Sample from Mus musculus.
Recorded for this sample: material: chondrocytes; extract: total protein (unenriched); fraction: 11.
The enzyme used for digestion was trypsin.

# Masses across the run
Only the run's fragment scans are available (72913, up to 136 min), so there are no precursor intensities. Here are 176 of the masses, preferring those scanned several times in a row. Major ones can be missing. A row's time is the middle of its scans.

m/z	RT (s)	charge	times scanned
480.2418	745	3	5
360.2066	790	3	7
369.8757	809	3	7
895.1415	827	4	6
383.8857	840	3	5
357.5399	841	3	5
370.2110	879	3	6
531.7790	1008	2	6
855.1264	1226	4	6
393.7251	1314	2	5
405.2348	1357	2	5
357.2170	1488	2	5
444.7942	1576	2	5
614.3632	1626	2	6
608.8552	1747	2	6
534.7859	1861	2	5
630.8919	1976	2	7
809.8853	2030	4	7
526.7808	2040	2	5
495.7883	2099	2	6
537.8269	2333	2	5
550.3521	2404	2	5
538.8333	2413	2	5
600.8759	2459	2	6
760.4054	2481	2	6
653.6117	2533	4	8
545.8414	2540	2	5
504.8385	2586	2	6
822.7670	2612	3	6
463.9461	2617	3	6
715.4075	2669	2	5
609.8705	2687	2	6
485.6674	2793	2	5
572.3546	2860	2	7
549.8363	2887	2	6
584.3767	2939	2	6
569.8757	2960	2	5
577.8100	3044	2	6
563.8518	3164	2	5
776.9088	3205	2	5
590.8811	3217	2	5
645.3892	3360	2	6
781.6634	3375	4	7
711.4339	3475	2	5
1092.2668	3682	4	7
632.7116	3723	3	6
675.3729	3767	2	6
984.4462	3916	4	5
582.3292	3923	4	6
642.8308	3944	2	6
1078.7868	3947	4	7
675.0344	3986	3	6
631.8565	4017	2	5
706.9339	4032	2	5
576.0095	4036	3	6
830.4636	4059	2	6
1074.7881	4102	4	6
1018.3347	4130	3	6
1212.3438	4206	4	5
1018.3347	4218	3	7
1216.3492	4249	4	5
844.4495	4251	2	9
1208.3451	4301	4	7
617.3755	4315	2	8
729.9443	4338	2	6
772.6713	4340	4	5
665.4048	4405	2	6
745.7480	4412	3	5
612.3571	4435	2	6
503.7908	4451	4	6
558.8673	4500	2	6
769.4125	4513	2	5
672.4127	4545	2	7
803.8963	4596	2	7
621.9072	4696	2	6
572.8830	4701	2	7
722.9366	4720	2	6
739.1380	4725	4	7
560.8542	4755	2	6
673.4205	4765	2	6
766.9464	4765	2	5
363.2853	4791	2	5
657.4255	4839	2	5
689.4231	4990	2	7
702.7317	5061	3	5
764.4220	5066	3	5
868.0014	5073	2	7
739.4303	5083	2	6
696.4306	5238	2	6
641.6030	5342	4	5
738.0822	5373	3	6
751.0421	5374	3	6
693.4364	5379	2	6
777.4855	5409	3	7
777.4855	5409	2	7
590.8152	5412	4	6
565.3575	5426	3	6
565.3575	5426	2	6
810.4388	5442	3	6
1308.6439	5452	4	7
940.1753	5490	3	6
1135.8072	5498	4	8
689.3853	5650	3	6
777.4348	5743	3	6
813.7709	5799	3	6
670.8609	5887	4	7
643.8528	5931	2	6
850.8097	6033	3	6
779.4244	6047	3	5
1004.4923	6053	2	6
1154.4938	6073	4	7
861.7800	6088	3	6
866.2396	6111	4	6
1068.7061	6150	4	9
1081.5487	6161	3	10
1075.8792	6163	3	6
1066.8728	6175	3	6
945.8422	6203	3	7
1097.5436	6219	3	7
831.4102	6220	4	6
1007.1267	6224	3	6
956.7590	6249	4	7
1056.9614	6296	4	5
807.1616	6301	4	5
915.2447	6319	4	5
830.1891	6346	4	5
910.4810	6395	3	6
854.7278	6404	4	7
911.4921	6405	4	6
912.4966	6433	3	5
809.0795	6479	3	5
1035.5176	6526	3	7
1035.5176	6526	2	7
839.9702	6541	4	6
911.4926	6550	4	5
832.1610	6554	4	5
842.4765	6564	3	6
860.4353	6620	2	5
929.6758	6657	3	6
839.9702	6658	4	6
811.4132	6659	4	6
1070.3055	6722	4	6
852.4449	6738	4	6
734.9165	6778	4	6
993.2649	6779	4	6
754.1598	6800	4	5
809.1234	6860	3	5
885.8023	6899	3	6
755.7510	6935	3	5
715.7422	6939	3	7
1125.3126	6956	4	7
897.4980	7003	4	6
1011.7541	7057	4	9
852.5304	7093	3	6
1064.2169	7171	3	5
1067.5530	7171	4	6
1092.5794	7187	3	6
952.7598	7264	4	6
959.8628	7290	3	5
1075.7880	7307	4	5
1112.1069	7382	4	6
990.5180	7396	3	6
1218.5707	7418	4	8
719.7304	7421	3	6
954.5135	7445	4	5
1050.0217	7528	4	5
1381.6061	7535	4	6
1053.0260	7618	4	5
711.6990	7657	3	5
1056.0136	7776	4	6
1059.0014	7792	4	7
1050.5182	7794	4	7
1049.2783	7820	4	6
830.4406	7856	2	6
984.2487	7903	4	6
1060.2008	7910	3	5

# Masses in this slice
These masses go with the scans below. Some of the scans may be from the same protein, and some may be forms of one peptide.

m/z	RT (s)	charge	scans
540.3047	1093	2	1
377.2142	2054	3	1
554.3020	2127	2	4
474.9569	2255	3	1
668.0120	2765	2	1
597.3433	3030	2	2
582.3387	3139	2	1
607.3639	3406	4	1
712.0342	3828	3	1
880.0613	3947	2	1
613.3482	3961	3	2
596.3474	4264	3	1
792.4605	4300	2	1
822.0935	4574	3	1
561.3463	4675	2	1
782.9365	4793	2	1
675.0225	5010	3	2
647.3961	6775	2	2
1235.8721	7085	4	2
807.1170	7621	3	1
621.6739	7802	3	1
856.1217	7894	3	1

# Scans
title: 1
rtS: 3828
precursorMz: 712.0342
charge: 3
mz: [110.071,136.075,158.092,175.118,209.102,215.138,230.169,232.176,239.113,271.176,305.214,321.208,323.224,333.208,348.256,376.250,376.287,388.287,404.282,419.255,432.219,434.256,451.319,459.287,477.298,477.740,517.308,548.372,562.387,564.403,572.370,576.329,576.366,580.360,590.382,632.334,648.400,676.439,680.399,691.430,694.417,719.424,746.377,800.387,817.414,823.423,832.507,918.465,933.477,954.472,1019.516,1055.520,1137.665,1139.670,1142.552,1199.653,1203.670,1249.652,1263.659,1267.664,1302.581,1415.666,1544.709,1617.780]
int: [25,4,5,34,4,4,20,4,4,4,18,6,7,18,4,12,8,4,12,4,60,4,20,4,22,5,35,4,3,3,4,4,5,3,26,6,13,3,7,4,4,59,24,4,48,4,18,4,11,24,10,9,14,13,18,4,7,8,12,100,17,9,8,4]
Ion assignments:
175.12  y1
517.31  y5
632.33  y6
746.38  y7
817.41  y8
954.47  y9
477.74  y9++
1055.52  y10
1142.55  y11
1302.58  y12
1415.67  y13
1544.71  y14
376.25  b1
477.30  b2
590.38  b3
719.42  b4
832.51  b5
1617.78  b12
158.09  y1-NH3
271.18  y2-NH3
800.39  y8-NH3
459.29  b2-H2O
572.37  b3-H2O
348.26  a1
562.39  a3
691.43  a4
209.10  internal HA
215.14  internal TI
239.11  internal TH
110.07  imm H
305.21  whole tag
Peptide: [+304.2071]-ATIELC[+57.0215]STHANDASALR [99%]
Source protein: Exportin-2 (Cse1l, Q9ERK4)

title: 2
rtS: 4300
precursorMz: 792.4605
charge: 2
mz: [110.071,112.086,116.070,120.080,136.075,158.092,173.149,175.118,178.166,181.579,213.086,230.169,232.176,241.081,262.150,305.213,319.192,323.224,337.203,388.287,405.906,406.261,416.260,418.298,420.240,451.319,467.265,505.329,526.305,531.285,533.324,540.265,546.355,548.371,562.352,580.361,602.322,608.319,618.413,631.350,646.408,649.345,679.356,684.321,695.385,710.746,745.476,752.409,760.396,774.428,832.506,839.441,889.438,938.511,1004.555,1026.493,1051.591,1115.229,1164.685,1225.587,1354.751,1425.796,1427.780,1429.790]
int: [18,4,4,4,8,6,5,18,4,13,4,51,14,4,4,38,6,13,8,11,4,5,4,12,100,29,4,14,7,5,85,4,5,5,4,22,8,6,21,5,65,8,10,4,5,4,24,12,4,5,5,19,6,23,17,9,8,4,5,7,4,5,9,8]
Ion assignments:
451.32  y1
580.36  y2
695.39  y3
752.41  y4
839.44  y5
938.51  y6
1051.59  y7
526.31  y7++
1164.69  y8
420.24  b1
533.32  b2
646.41  b3
745.48  b4
832.51  b5
1004.56  b7
562.35  y2-H2O
505.33  a2
618.41  a3
305.21  whole tag
Peptide: [+304.2071]-DLIVSGDEK[+304.2071] [99%]
Source protein: Gem-associated protein 5 (Gemin5, Q8BX17)

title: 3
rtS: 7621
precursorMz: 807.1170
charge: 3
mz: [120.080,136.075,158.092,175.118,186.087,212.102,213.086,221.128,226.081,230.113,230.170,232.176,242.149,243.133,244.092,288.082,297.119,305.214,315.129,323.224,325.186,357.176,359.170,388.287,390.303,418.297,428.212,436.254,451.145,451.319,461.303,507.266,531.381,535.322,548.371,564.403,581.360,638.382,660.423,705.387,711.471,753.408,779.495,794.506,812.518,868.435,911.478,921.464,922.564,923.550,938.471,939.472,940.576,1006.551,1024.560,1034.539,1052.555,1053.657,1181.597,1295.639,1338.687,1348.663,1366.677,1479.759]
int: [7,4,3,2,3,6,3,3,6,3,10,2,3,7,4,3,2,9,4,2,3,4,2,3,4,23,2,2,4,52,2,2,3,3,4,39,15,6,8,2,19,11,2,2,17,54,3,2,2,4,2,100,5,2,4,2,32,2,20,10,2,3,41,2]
Ion assignments:
451.32  y1
564.40  y2
711.47  y3
812.52  y4
940.58  y5
1053.66  y6
418.30  b1
581.36  b2
638.38  b3
753.41  b4
868.44  b5
939.47  b6
1052.56  b7
1181.60  b8
1295.64  b9
1366.68  b10
1479.76  b11
794.51  y4-H2O
922.56  y5-H2O
923.55  y5-NH3
911.48  y14-NH3++
921.46  b6-H2O
1034.54  b7-H2O
1348.66  b10-H2O
390.30  a1
1024.56  a7
1338.69  a10
158.09  internal NA-CO
186.09  internal NA
212.10  internal QT-H2O
226.08  internal EN-H2O
230.11  internal QT
242.15  internal LQ
243.13  internal LE
244.09  internal EN
288.08  internal GDD
297.12  internal ENA-H2O
315.13  internal ENA
357.18  internal LEN
428.21  internal ALEN
451.15  internal YGDD
120.08  imm F
136.08  imm Y
305.21  whole tag
Peptide: [+304.2071]-LYGDDALENALQTFIK[+304.2071] [99%]
Source protein: Exportin-7 (Xpo7, Q9EPK7)

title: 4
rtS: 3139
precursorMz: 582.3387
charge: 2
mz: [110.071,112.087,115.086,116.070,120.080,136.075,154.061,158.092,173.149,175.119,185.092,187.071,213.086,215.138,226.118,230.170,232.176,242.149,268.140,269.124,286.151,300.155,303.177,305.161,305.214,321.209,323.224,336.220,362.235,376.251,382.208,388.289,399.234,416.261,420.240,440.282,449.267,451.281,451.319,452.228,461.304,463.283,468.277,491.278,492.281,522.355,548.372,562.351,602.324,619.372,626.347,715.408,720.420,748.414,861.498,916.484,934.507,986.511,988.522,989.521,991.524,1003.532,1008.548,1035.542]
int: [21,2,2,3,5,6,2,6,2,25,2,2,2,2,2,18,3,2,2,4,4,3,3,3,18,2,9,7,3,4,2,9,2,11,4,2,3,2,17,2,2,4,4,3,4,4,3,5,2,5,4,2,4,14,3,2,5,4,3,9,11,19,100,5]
Ion assignments:
175.12  y1
303.18  y2
416.26  y3
602.32  y5
715.41  y6
362.24  b1
449.27  b2
562.35  b3
619.37  b4
748.41  b5
861.50  b6
158.09  y1-NH3
286.15  y2-NH3
399.23  y3-NH3
720.42  a5
300.16  internal LGE
112.09  imm R-NH3
305.21  whole tag
Peptide: [+304.2071]-GSLGELQR [99%]
Source protein: Nesprin-1 (Syne1, Q6ZWR6)

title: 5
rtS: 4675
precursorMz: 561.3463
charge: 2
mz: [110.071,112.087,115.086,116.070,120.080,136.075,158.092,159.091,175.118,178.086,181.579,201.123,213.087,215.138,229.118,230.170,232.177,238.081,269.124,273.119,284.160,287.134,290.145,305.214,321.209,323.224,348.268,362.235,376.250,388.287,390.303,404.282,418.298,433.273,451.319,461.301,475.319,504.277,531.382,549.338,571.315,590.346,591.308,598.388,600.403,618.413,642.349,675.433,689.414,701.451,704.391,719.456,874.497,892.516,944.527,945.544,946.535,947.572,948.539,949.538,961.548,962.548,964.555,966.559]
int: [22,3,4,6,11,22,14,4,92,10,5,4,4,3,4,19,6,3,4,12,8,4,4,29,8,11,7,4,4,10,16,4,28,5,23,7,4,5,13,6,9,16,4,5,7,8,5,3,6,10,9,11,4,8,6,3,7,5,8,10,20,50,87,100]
Ion assignments:
175.12  y1
290.15  y2
504.28  y4
591.31  y5
704.39  y6
418.30  b1
531.38  b2
618.41  b3
719.46  b4
947.57  b6
158.09  y1-NH3
273.12  y2-NH3
600.40  b3-H2O
701.45  b4-H2O
390.30  a1
112.09  imm R-NH3
305.21  whole tag
Peptide: [+304.2071]-ILSTIDR [99%]
Source protein: 26S proteasome regulatory subunit 6B (Psmc4, P54775)

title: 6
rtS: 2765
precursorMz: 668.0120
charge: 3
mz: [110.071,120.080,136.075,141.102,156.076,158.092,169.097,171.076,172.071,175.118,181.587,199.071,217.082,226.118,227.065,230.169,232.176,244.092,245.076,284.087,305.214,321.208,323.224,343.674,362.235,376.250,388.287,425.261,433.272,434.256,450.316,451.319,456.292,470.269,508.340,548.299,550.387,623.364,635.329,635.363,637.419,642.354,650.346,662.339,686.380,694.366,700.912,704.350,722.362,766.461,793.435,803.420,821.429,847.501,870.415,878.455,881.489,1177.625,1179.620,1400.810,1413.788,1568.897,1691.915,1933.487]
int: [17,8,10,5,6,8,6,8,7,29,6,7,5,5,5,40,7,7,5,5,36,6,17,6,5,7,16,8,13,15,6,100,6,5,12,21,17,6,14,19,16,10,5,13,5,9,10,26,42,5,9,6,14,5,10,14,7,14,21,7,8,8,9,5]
Ion assignments:
451.32  y1
550.39  y2
637.42  y3
766.46  y4
881.49  y5
433.27  b1
548.30  b2
635.33  b3
722.36  b4
821.43  b5
878.46  b6
704.35  b4-H2O
803.42  b5-H2O
694.37  a4
793.44  a5
662.34  parent-NH3+++
305.21  whole tag
Peptide: [+304.2071]-QDSSVGNEDESVK[+304.2071] [99%]
Source protein: Gem-associated protein 5 (Gemin5, Q8BX17)

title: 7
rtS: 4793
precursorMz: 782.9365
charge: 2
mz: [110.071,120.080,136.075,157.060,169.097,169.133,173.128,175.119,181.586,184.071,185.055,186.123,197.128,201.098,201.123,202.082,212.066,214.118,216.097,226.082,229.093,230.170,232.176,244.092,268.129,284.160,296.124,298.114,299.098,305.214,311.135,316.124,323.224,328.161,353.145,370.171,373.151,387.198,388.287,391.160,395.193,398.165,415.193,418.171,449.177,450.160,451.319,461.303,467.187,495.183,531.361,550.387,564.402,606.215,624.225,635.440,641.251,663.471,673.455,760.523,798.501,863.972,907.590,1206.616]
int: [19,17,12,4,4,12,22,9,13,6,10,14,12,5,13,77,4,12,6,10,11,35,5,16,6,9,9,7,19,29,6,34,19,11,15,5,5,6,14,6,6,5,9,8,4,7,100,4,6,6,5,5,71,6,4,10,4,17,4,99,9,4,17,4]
Ion assignments:
451.32  y1
564.40  y2
663.47  y3
760.52  y4
907.59  y5
202.08  b2
316.12  b3
415.19  b4
184.07  b2-H2O
185.06  b2-NH3
298.11  b3-H2O
299.10  b3-NH3
398.17  b4-NH3
641.25  b6-NH3
387.20  a4
169.13  internal PV-CO
186.12  internal NV-CO
197.13  internal PV
201.10  internal NN-CO
214.12  internal NV
216.10  internal NE-CO
226.08  internal NE-H2O
229.09  internal NN
244.09  internal NE
328.16  internal NNV
373.15  internal NEF-H2O
391.16  internal NEF
120.08  imm F
305.21  whole tag
Peptide: SNNVNEFPVLK[+304.2071] [99%]
Source protein: Exportin-2 (Cse1l, Q9ERK4)

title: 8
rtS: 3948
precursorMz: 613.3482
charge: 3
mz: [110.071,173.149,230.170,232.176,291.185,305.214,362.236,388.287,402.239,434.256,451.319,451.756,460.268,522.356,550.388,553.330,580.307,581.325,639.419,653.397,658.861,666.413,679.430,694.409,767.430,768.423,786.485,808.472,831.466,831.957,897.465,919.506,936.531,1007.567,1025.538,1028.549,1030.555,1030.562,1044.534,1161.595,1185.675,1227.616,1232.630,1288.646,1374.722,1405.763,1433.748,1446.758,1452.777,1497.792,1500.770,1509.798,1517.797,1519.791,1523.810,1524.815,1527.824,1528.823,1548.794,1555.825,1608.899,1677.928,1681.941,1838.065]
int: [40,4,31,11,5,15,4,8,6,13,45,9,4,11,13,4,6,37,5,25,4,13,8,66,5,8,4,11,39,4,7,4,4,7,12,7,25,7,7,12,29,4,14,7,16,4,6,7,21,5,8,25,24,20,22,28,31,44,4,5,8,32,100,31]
Ion assignments:
451.32  y1
550.39  y2
679.43  y3
808.47  y4
936.53  y5
1007.57  y6
434.26  b1
581.33  b2
694.41  b3
831.47  b4
451.76  b5++
1030.56  b6
580.31  b7++
1288.65  b8
919.51  y5-NH3
553.33  a2
666.41  a3
110.07  imm H
305.21  whole tag
Peptide: [+304.2071]-EFLHAQEEVK[+304.2071] [99%]
Source protein: 26S proteasome regulatory subunit 6B (Psmc4, P54775)
Probable second peptide in the scan: [+304.2071]-GK[+304.2071]FEDMAK[+304.2071] (3+, m/z 613.36): y2 522.36, y3 653.40, y4 768.42, y5 897.47, y6 1044.53, b5 1185.68

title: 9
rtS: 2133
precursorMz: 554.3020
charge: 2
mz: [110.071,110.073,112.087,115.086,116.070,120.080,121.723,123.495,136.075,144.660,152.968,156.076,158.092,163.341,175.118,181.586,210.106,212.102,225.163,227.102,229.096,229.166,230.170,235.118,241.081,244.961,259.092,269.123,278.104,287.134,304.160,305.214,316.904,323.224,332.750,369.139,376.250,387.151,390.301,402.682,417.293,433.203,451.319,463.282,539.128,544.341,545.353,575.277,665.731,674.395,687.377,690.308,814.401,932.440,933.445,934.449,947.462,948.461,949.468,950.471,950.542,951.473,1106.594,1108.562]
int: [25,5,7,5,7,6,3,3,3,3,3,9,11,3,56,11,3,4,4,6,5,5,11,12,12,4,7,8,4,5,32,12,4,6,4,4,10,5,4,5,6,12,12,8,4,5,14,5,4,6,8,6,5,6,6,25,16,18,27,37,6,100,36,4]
Ion assignments: no ion series assigned
Peptide: none found

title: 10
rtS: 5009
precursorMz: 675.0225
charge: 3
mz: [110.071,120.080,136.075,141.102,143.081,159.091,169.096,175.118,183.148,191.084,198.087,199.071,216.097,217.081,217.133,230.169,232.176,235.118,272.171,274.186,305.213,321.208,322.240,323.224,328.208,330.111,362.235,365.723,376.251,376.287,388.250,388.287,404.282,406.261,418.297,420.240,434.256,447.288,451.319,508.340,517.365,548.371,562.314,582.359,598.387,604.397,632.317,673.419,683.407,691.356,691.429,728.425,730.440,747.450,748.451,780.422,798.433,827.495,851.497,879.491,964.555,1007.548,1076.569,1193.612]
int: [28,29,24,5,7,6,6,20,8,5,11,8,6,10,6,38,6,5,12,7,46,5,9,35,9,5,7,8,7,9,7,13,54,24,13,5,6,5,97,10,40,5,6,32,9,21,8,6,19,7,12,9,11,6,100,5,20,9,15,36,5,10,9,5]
Ion assignments:
451.32  y1
582.36  y2
683.41  y3
798.43  y4
404.28  b1
517.37  b2
604.40  b3
691.43  b4
748.45  b5
879.49  b6
1007.55  b7
780.42  y4-H2O
673.42  b4-H2O
730.44  b5-H2O
1076.57  b8-H2O
376.29  a1
851.50  a6
198.09  internal QS-H2O
199.07  internal DT-H2O
216.10  internal QS
217.08  internal DT
305.21  whole tag
Peptide: [+304.2071]-VISSGMQSMDTMK[+304.2071] [99%]
Source protein: N-acetylneuraminate-9-phosphate synthase (Nans, Q99J77)

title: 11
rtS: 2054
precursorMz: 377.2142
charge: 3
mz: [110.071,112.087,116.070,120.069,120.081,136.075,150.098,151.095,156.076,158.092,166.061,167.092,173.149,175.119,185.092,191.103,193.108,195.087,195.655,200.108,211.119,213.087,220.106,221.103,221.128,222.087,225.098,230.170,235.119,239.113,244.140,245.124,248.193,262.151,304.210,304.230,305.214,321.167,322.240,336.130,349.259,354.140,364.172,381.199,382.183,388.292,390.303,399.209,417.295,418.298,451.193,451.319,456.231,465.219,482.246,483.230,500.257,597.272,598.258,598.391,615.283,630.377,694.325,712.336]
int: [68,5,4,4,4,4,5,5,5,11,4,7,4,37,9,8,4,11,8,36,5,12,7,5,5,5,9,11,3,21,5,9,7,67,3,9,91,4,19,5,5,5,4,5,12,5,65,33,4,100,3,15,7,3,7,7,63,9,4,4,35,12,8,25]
Ion assignments:
175.12  y1
262.15  y2
399.21  y3
200.11  y3++
500.26  y4
615.28  y5
712.34  y6
418.30  b1
630.38  b3
158.09  y1-NH3
244.14  y2-H2O
245.12  y2-NH3
381.20  y3-H2O
382.18  y3-NH3
191.10  y3-H2O++
482.25  y4-H2O
483.23  y4-NH3
597.27  y5-H2O
598.26  y5-NH3
694.33  y6-H2O
390.30  a1
185.09  internal PD-CO
211.12  internal TH-CO
213.09  internal PD
221.10  internal TH-H2O
225.10  internal HS
239.11  internal TH
336.13  internal DTH-H2O
354.14  internal DTH
451.19  internal PDTH
110.07  imm H
112.09  imm R-NH3
305.21  whole tag
Peptide: [+304.2071]-IPDTHSR [99%]
Source protein: Starch-binding domain-containing protein 1 (Stbd1, Q8C7E7)

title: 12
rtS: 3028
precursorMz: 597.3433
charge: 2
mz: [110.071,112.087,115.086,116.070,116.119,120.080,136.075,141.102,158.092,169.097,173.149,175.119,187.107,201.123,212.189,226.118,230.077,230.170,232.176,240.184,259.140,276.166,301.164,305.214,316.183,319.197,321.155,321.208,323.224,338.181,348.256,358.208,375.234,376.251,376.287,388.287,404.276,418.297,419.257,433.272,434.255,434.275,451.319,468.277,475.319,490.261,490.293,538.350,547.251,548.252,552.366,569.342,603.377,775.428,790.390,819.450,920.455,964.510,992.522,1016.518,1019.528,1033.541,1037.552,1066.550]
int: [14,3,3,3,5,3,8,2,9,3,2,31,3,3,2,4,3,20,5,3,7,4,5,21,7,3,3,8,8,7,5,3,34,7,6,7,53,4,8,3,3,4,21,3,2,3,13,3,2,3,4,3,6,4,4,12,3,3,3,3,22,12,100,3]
Ion assignments:
175.12  y1
276.17  y2
375.23  y3
490.26  y4
775.43  y7
419.26  b1
490.29  b2
603.38  b3
819.45  b5
158.09  y1-NH3
259.14  y2-NH3
358.21  y3-NH3
112.09  imm R-NH3
305.21  whole tag
Peptide: [+304.2071]-NAITDVTR [99%]
Source protein: Exportin-7 (Xpo7, Q9EPK7)

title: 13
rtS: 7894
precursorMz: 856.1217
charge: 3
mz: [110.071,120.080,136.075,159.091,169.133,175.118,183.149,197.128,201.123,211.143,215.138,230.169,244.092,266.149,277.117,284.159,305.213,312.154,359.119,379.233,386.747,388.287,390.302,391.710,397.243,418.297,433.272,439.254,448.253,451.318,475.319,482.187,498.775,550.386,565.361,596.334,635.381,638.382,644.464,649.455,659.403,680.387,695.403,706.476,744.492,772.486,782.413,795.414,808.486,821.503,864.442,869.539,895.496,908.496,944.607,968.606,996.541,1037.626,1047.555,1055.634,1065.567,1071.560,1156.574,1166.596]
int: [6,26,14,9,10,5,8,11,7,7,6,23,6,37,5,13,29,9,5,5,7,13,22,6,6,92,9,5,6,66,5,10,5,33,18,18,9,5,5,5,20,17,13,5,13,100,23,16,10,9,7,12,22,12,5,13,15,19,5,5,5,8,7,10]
Ion assignments:
451.32  y1
550.39  y2
649.46  y3
706.48  y4
821.50  y5
433.27  b1
596.33  b2
782.41  b3
895.50  b4
996.54  b5
1156.57  b6
120.08  imm F
136.08  imm Y
159.09  imm W
305.21  whole tag
Peptide: [+304.2071]-QYWLTC[+57.0215]FEEALDGVVK[+304.2071] [99%]
Source protein: 4'-phosphopantetheine phosphatase (Pank4, Q80YV4)

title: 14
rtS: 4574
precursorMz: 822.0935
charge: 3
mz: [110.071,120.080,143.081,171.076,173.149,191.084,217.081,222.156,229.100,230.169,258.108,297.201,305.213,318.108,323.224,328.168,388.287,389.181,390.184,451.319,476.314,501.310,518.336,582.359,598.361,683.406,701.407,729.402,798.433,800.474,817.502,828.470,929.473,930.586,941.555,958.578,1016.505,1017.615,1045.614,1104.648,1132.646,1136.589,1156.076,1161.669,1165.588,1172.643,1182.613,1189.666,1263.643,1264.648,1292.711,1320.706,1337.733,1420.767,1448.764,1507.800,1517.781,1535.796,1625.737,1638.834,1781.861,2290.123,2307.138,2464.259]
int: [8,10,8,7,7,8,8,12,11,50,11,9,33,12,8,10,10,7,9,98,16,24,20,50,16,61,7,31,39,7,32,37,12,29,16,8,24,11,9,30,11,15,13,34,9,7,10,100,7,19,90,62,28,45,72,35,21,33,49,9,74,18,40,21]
Relative to scan 10, the neutral mass is about 441.21 Da heavier. Recurring here: scan 10's y1, y2, y3 and y4. Shifted by that mass: scan 10's b2 to 958.58 (b6 here), b3 to 1045.61 (b7 here), b4 to 1132.65 (b8 here), b5 to 1189.67 (b9 here), b6 to 1320.71 (b10 here).
Ion assignments:
451.32  y1
582.36  y2
683.41  y3
798.43  y4
929.47  y5
1016.51  y6
518.34  b2
958.58  b6
1045.61  b7
1132.65  b8
1189.67  b9
1320.71  b10
1448.76  b11
1535.80  b12
1781.86  b14
501.31  b2-NH3
598.36  b3-NH3
729.40  b4-NH3
828.47  b5-NH3
941.56  b6-NH3
1172.64  b9-NH3
1517.78  b12-H2O
930.59  a6
1017.62  a7
1104.65  a8
1161.67  a9
1292.71  a10
1420.77  a11
1507.80  a12
2464.26  parent
217.08  internal DT
229.10  internal PM
328.17  internal PMV
305.21  whole tag
Peptide: [+304.2071]-GRPMVISSGMQSMDTMK[+304.2071] [99%]
Source protein: N-acetylneuraminate-9-phosphate synthase (Nans, Q99J77)

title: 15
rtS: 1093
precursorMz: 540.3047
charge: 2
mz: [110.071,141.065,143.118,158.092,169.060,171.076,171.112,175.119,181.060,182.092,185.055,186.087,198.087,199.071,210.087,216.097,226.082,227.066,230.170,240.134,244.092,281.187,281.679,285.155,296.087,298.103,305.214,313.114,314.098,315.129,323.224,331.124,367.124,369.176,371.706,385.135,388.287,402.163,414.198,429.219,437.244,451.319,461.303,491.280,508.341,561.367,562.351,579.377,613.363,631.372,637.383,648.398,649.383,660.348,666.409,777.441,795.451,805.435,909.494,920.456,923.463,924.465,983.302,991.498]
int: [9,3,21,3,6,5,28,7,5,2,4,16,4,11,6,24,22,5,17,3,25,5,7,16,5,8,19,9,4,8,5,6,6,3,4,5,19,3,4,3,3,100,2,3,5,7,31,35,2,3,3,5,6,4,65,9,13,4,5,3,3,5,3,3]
Ion assignments:
451.32  y1
579.38  y2
666.41  y3
795.45  y4
909.49  y5
171.11  b2
285.16  b3
414.20  b4
561.37  y2-H2O
562.35  y2-NH3
648.40  y3-H2O
649.38  y3-NH3
777.44  y4-H2O
143.12  a2
158.09  internal AN-CO
186.09  internal AN
198.09  internal SQ-H2O
216.10  internal SQ
226.08  internal NE-H2O
244.09  internal NE
313.11  internal NES-H2O
315.13  internal ANE
331.12  internal NES
402.16  internal ANES
305.21  whole tag
Peptide: VANESQK[+304.2071] [98%]
Source protein: Exocyst complex component 1 (Exoc1, Q8R3S6)

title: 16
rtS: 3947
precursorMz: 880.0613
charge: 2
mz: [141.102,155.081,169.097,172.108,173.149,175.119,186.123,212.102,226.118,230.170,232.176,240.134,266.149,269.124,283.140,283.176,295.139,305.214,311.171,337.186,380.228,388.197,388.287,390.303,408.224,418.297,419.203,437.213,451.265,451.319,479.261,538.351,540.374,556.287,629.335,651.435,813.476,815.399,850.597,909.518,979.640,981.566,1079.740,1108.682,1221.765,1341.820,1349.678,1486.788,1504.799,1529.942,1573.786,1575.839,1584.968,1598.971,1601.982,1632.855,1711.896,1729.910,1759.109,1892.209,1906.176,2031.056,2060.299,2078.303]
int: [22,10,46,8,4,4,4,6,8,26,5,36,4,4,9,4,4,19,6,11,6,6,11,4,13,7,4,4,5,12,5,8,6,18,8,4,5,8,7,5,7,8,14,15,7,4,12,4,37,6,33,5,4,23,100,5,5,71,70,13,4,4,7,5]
Ion assignments:
451.32  y1
538.35  y2
651.44  y3
909.52  y5
1341.82  y6
418.30  b1
850.60  b2
979.64  b3
1108.68  b4
1221.77  b5
390.30  a1
1759.11  parent
305.21  whole tag
Peptide: [+304.2071]-LK[+304.2071]EEISK[+304.2071] [75%]; or something else [25%]

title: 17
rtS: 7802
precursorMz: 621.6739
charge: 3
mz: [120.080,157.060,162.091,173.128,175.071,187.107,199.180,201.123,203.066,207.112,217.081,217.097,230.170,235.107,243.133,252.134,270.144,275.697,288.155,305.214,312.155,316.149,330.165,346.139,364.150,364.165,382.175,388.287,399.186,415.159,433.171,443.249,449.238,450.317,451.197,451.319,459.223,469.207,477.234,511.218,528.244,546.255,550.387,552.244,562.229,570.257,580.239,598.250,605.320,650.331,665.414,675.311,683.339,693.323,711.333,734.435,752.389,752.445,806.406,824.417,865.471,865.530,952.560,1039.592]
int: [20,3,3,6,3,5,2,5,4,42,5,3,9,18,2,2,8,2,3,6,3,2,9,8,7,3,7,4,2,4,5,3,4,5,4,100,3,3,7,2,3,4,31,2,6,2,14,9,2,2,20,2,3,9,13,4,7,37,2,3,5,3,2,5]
Ion assignments:
451.32  y1
550.39  y2
275.70  y2++
665.41  y3
752.45  y4
865.53  y5
952.56  y6
1039.59  y7
235.11  b2
382.18  b3
469.21  b4
598.25  b5
711.33  b6
824.42  b7
734.44  y4-H2O
217.10  b2-H2O
364.17  b3-H2O
451.20  b4-H2O
580.24  b5-H2O
693.32  b6-H2O
806.41  b7-H2O
207.11  a2
570.26  a5
683.34  a6
157.06  internal SS-H2O
173.13  internal IS-CO
175.07  internal SS
201.12  internal IS
203.07  internal SD
217.08  internal SE
243.13  internal EI
270.14  internal ISS-H2O
288.16  internal ISS
312.16  internal SEI-H2O
316.15  internal ISD
330.17  internal SEI
346.14  internal FSE-H2O
364.15  internal FSE
443.25  internal SEII
477.23  internal FSEI
511.22  internal FFSE
120.08  imm F
305.21  whole tag
Peptide: SFFSEIISSISDVK[+304.2071] [99%]
Source protein: Serine/threonine-protein phosphatase 2A 55 kDa regulatory subunit B alpha isoform (Ppp2r2a, Q6P1F6) (or a close relative)

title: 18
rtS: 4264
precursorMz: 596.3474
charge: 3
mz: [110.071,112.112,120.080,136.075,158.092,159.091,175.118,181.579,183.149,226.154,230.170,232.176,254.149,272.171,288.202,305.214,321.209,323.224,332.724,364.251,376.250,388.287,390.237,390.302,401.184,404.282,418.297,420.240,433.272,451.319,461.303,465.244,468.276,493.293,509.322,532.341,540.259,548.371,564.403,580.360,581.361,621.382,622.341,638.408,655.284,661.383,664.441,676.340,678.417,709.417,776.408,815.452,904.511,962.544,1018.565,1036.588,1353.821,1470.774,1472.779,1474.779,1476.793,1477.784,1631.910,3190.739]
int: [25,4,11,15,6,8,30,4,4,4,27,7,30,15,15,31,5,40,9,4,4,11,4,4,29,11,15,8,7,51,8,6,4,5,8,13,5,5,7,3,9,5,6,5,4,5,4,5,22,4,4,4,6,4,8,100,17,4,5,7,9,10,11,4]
Ion assignments:
175.12  y1
664.44  y3
332.72  y3++
390.24  y4++
418.30  b1
581.36  b2
709.42  b3
158.09  y1-NH3
390.30  a1
136.08  imm Y
305.21  whole tag
Peptide: [+304.2071]-LYQALDDGK[+304.2071]R [90%]
Source protein: Nesprin-1 (Syne1, Q6ZWR6)

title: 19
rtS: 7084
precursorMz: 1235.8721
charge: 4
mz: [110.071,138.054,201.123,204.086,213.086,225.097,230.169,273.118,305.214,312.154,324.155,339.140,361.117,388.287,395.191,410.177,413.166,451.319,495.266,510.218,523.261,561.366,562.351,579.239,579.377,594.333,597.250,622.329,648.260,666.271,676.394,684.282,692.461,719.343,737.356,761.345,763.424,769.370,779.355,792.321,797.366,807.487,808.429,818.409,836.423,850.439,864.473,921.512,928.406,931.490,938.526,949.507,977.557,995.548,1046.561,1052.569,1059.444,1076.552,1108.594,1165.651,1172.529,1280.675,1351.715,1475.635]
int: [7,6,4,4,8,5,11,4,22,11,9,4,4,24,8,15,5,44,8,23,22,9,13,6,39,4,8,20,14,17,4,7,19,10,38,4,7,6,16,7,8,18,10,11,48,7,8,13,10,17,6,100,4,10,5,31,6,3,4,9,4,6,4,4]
Ion assignments:
451.32  y1
579.38  y2
692.46  y3
807.49  y4
938.53  y5
995.55  y6
1052.57  y7
1165.65  y8
1280.68  y9
1351.72  y10
225.10  b2
339.14  b3
410.18  b4
523.26  b5
622.33  b6
737.36  b7
836.42  b8
949.51  b9
1046.56  b10
561.37  y2-H2O
562.35  y2-NH3
719.34  b7-H2O
818.41  b8-H2O
931.49  b9-H2O
495.27  a5
594.33  a6
808.43  a8
921.51  a9
201.12  internal SI
213.09  internal PD
273.12  internal SNA
312.15  internal PDV
324.16  internal PPE
361.12  internal GGMD
395.19  internal PPEA
413.17  internal PEAD
510.22  internal PPEAD
597.25  internal PPEADS
676.39  internal DQK[+304.2071]
763.42  internal SDQK[+304.2071]
110.07  imm H
305.21  whole tag
Peptide: HSNALVDVLPPEADSSIMMLTSDQK[+304.2071]PDVMYADIGGMDIQK[+304.2071] [90%]
Source protein: 26S proteasome regulatory subunit 6B (Psmc4, P54775)

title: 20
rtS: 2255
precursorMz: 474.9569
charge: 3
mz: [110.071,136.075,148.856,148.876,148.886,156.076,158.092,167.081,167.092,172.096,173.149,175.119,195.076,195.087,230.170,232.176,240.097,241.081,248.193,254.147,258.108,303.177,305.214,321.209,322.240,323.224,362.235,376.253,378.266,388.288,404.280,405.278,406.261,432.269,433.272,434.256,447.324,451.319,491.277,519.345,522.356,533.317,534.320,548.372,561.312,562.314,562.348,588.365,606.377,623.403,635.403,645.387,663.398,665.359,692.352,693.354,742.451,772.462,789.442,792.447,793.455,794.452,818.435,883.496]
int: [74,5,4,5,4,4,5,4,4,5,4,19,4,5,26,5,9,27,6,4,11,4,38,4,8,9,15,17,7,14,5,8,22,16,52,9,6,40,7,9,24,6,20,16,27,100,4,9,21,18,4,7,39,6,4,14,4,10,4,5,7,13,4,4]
Ion assignments:
451.32  y1
522.36  y2
623.40  y3
406.26  b1
519.35  b2
606.38  b3
663.40  b4
742.45  y4-H2O
588.37  b3-H2O
645.39  b4-H2O
883.50  b6-H2O
378.27  a1
635.40  a4
110.07  imm H
305.21  whole tag
Peptide: [+304.2071]-TLSGHTAK[+304.2071] [95%]
Source protein: Gem-associated protein 5 (Gemin5, Q8BX17)

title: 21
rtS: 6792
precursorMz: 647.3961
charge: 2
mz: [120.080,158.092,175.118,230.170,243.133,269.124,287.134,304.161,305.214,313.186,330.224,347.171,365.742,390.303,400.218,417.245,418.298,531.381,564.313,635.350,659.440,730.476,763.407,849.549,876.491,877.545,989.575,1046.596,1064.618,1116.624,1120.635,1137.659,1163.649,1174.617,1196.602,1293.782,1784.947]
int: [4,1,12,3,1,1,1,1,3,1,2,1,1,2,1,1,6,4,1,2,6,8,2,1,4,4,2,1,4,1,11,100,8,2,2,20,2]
Ion assignments:
175.12  y1
304.16  y2
417.25  y3
564.31  y4
635.35  y5
763.41  y6
876.49  y7
418.30  b1
531.38  b2
659.44  b3
730.48  b4
877.55  b5
158.09  y1-NH3
287.13  y2-NH3
400.22  y3-NH3
390.30  a1
849.55  a5
1293.78  parent
313.19  internal LQA
347.17  internal QAF
120.08  imm F
305.21  whole tag
Peptide: [+304.2071]-LLQAFLER [99%]
Source protein: Exportin-2 (Cse1l, Q9ERK4)

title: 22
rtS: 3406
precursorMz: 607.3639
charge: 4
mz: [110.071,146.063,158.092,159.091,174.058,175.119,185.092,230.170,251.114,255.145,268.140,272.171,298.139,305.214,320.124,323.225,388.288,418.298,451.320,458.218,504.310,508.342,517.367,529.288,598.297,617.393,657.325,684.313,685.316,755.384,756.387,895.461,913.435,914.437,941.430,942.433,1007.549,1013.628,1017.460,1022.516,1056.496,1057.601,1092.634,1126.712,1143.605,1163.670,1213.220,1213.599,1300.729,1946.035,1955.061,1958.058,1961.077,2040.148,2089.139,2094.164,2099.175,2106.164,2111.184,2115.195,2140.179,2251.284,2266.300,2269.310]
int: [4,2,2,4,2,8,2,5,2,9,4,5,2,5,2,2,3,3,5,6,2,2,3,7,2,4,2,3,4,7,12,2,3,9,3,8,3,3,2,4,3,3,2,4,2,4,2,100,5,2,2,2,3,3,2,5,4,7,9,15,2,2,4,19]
Ion assignments:
175.12  y1
1092.63  y6
1163.67  y7
1300.73  y8
1013.63  b3
1126.71  b4
158.09  y1-NH3
110.07  imm H
305.21  whole tag
Peptide: [+304.2071]-K[+304.2071]EFLHAQEEVK[+304.2071]R [90%]
Source protein: 26S proteasome regulatory subunit 6B (Psmc4, P54775)

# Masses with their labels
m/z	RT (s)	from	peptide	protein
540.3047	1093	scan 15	VANESQK[+304.2071]	Exoc1
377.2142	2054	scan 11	[+304.2071]-IPDTHSR	Stbd1
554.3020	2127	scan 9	not assigned	-
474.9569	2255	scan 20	[+304.2071]-TLSGHTAK[+304.2071]	Gemin5
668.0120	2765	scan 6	[+304.2071]-QDSSVGNEDESVK[+304.2071]	Gemin5
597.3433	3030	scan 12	[+304.2071]-NAITDVTR	Xpo7
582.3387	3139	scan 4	[+304.2071]-GSLGELQR	Syne1
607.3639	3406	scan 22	[+304.2071]-K[+304.2071]EFLHAQEEVK[+304.2071]R	Psmc4
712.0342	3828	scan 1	[+304.2071]-ATIELC[+57.0215]STHANDASALR	Cse1l
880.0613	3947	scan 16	[+304.2071]-LK[+304.2071]EEISK[+304.2071] (uncertain)	-
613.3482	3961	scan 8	[+304.2071]-EFLHAQEEVK[+304.2071]	Psmc4
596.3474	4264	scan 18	[+304.2071]-LYQALDDGK[+304.2071]R	Syne1
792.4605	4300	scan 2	[+304.2071]-DLIVSGDEK[+304.2071]	Gemin5
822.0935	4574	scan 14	[+304.2071]-GRPMVISSGMQSMDTMK[+304.2071]	Nans
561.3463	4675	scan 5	[+304.2071]-ILSTIDR	Psmc4
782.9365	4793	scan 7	SNNVNEFPVLK[+304.2071]	Cse1l
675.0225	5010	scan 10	[+304.2071]-VISSGMQSMDTMK[+304.2071]	Nans
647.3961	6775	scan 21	[+304.2071]-LLQAFLER	Cse1l
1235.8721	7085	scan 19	HSNALVDVLPPEADSSIMMLTSDQK[+304.2071]PDVMYADIGGMDIQK[+304.2071]	Psmc4
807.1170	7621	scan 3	[+304.2071]-LYGDDALENALQTFIK[+304.2071]	Xpo7
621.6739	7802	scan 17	SFFSEIISSISDVK[+304.2071]	Ppp2r2a (or a close relative)
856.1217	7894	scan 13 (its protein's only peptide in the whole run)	[+304.2071]-QYWLTC[+57.0215]FEEALDGVVK[+304.2071]	Pank4 (rests on one peptide)

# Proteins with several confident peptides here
- Scans 1, 7 and 21: 3 peptides of Exportin-2 (Cse1l, Q9ERK4). These scans cover residues 190-206, 471-481 and 707-714 of its 971 residues.
- Scans 2, 6 and 20: 3 peptides of Gem-associated protein 5 (Gemin5, Q8BX17). These scans cover residues 123-131, 634-641 and 755-767 of its 1502 residues.
- Scans 3 and 12: 2 peptides of Exportin-7 (Xpo7, Q9EPK7). These scans cover residues 132-139 and 855-870 of its 1087 residues.
- Scans 4 and 18: 2 peptides of Nesprin-1 (Syne1, Q6ZWR6). These scans cover residues 6183-6190 and 6749-6758 of its 8799 residues.
- Scans 5, 8, 19 and 22: 4 peptides of 26S proteasome regulatory subunit 6B (Psmc4, P54775). These scans cover residues 70-81, 115-121 and 135-174 of its 418 residues.
- Scans 10 and 14: 2 peptides of N-acetylneuraminate-9-phosphate synthase (Nans, Q99J77). These scans cover residues 150-166 of its 359 residues.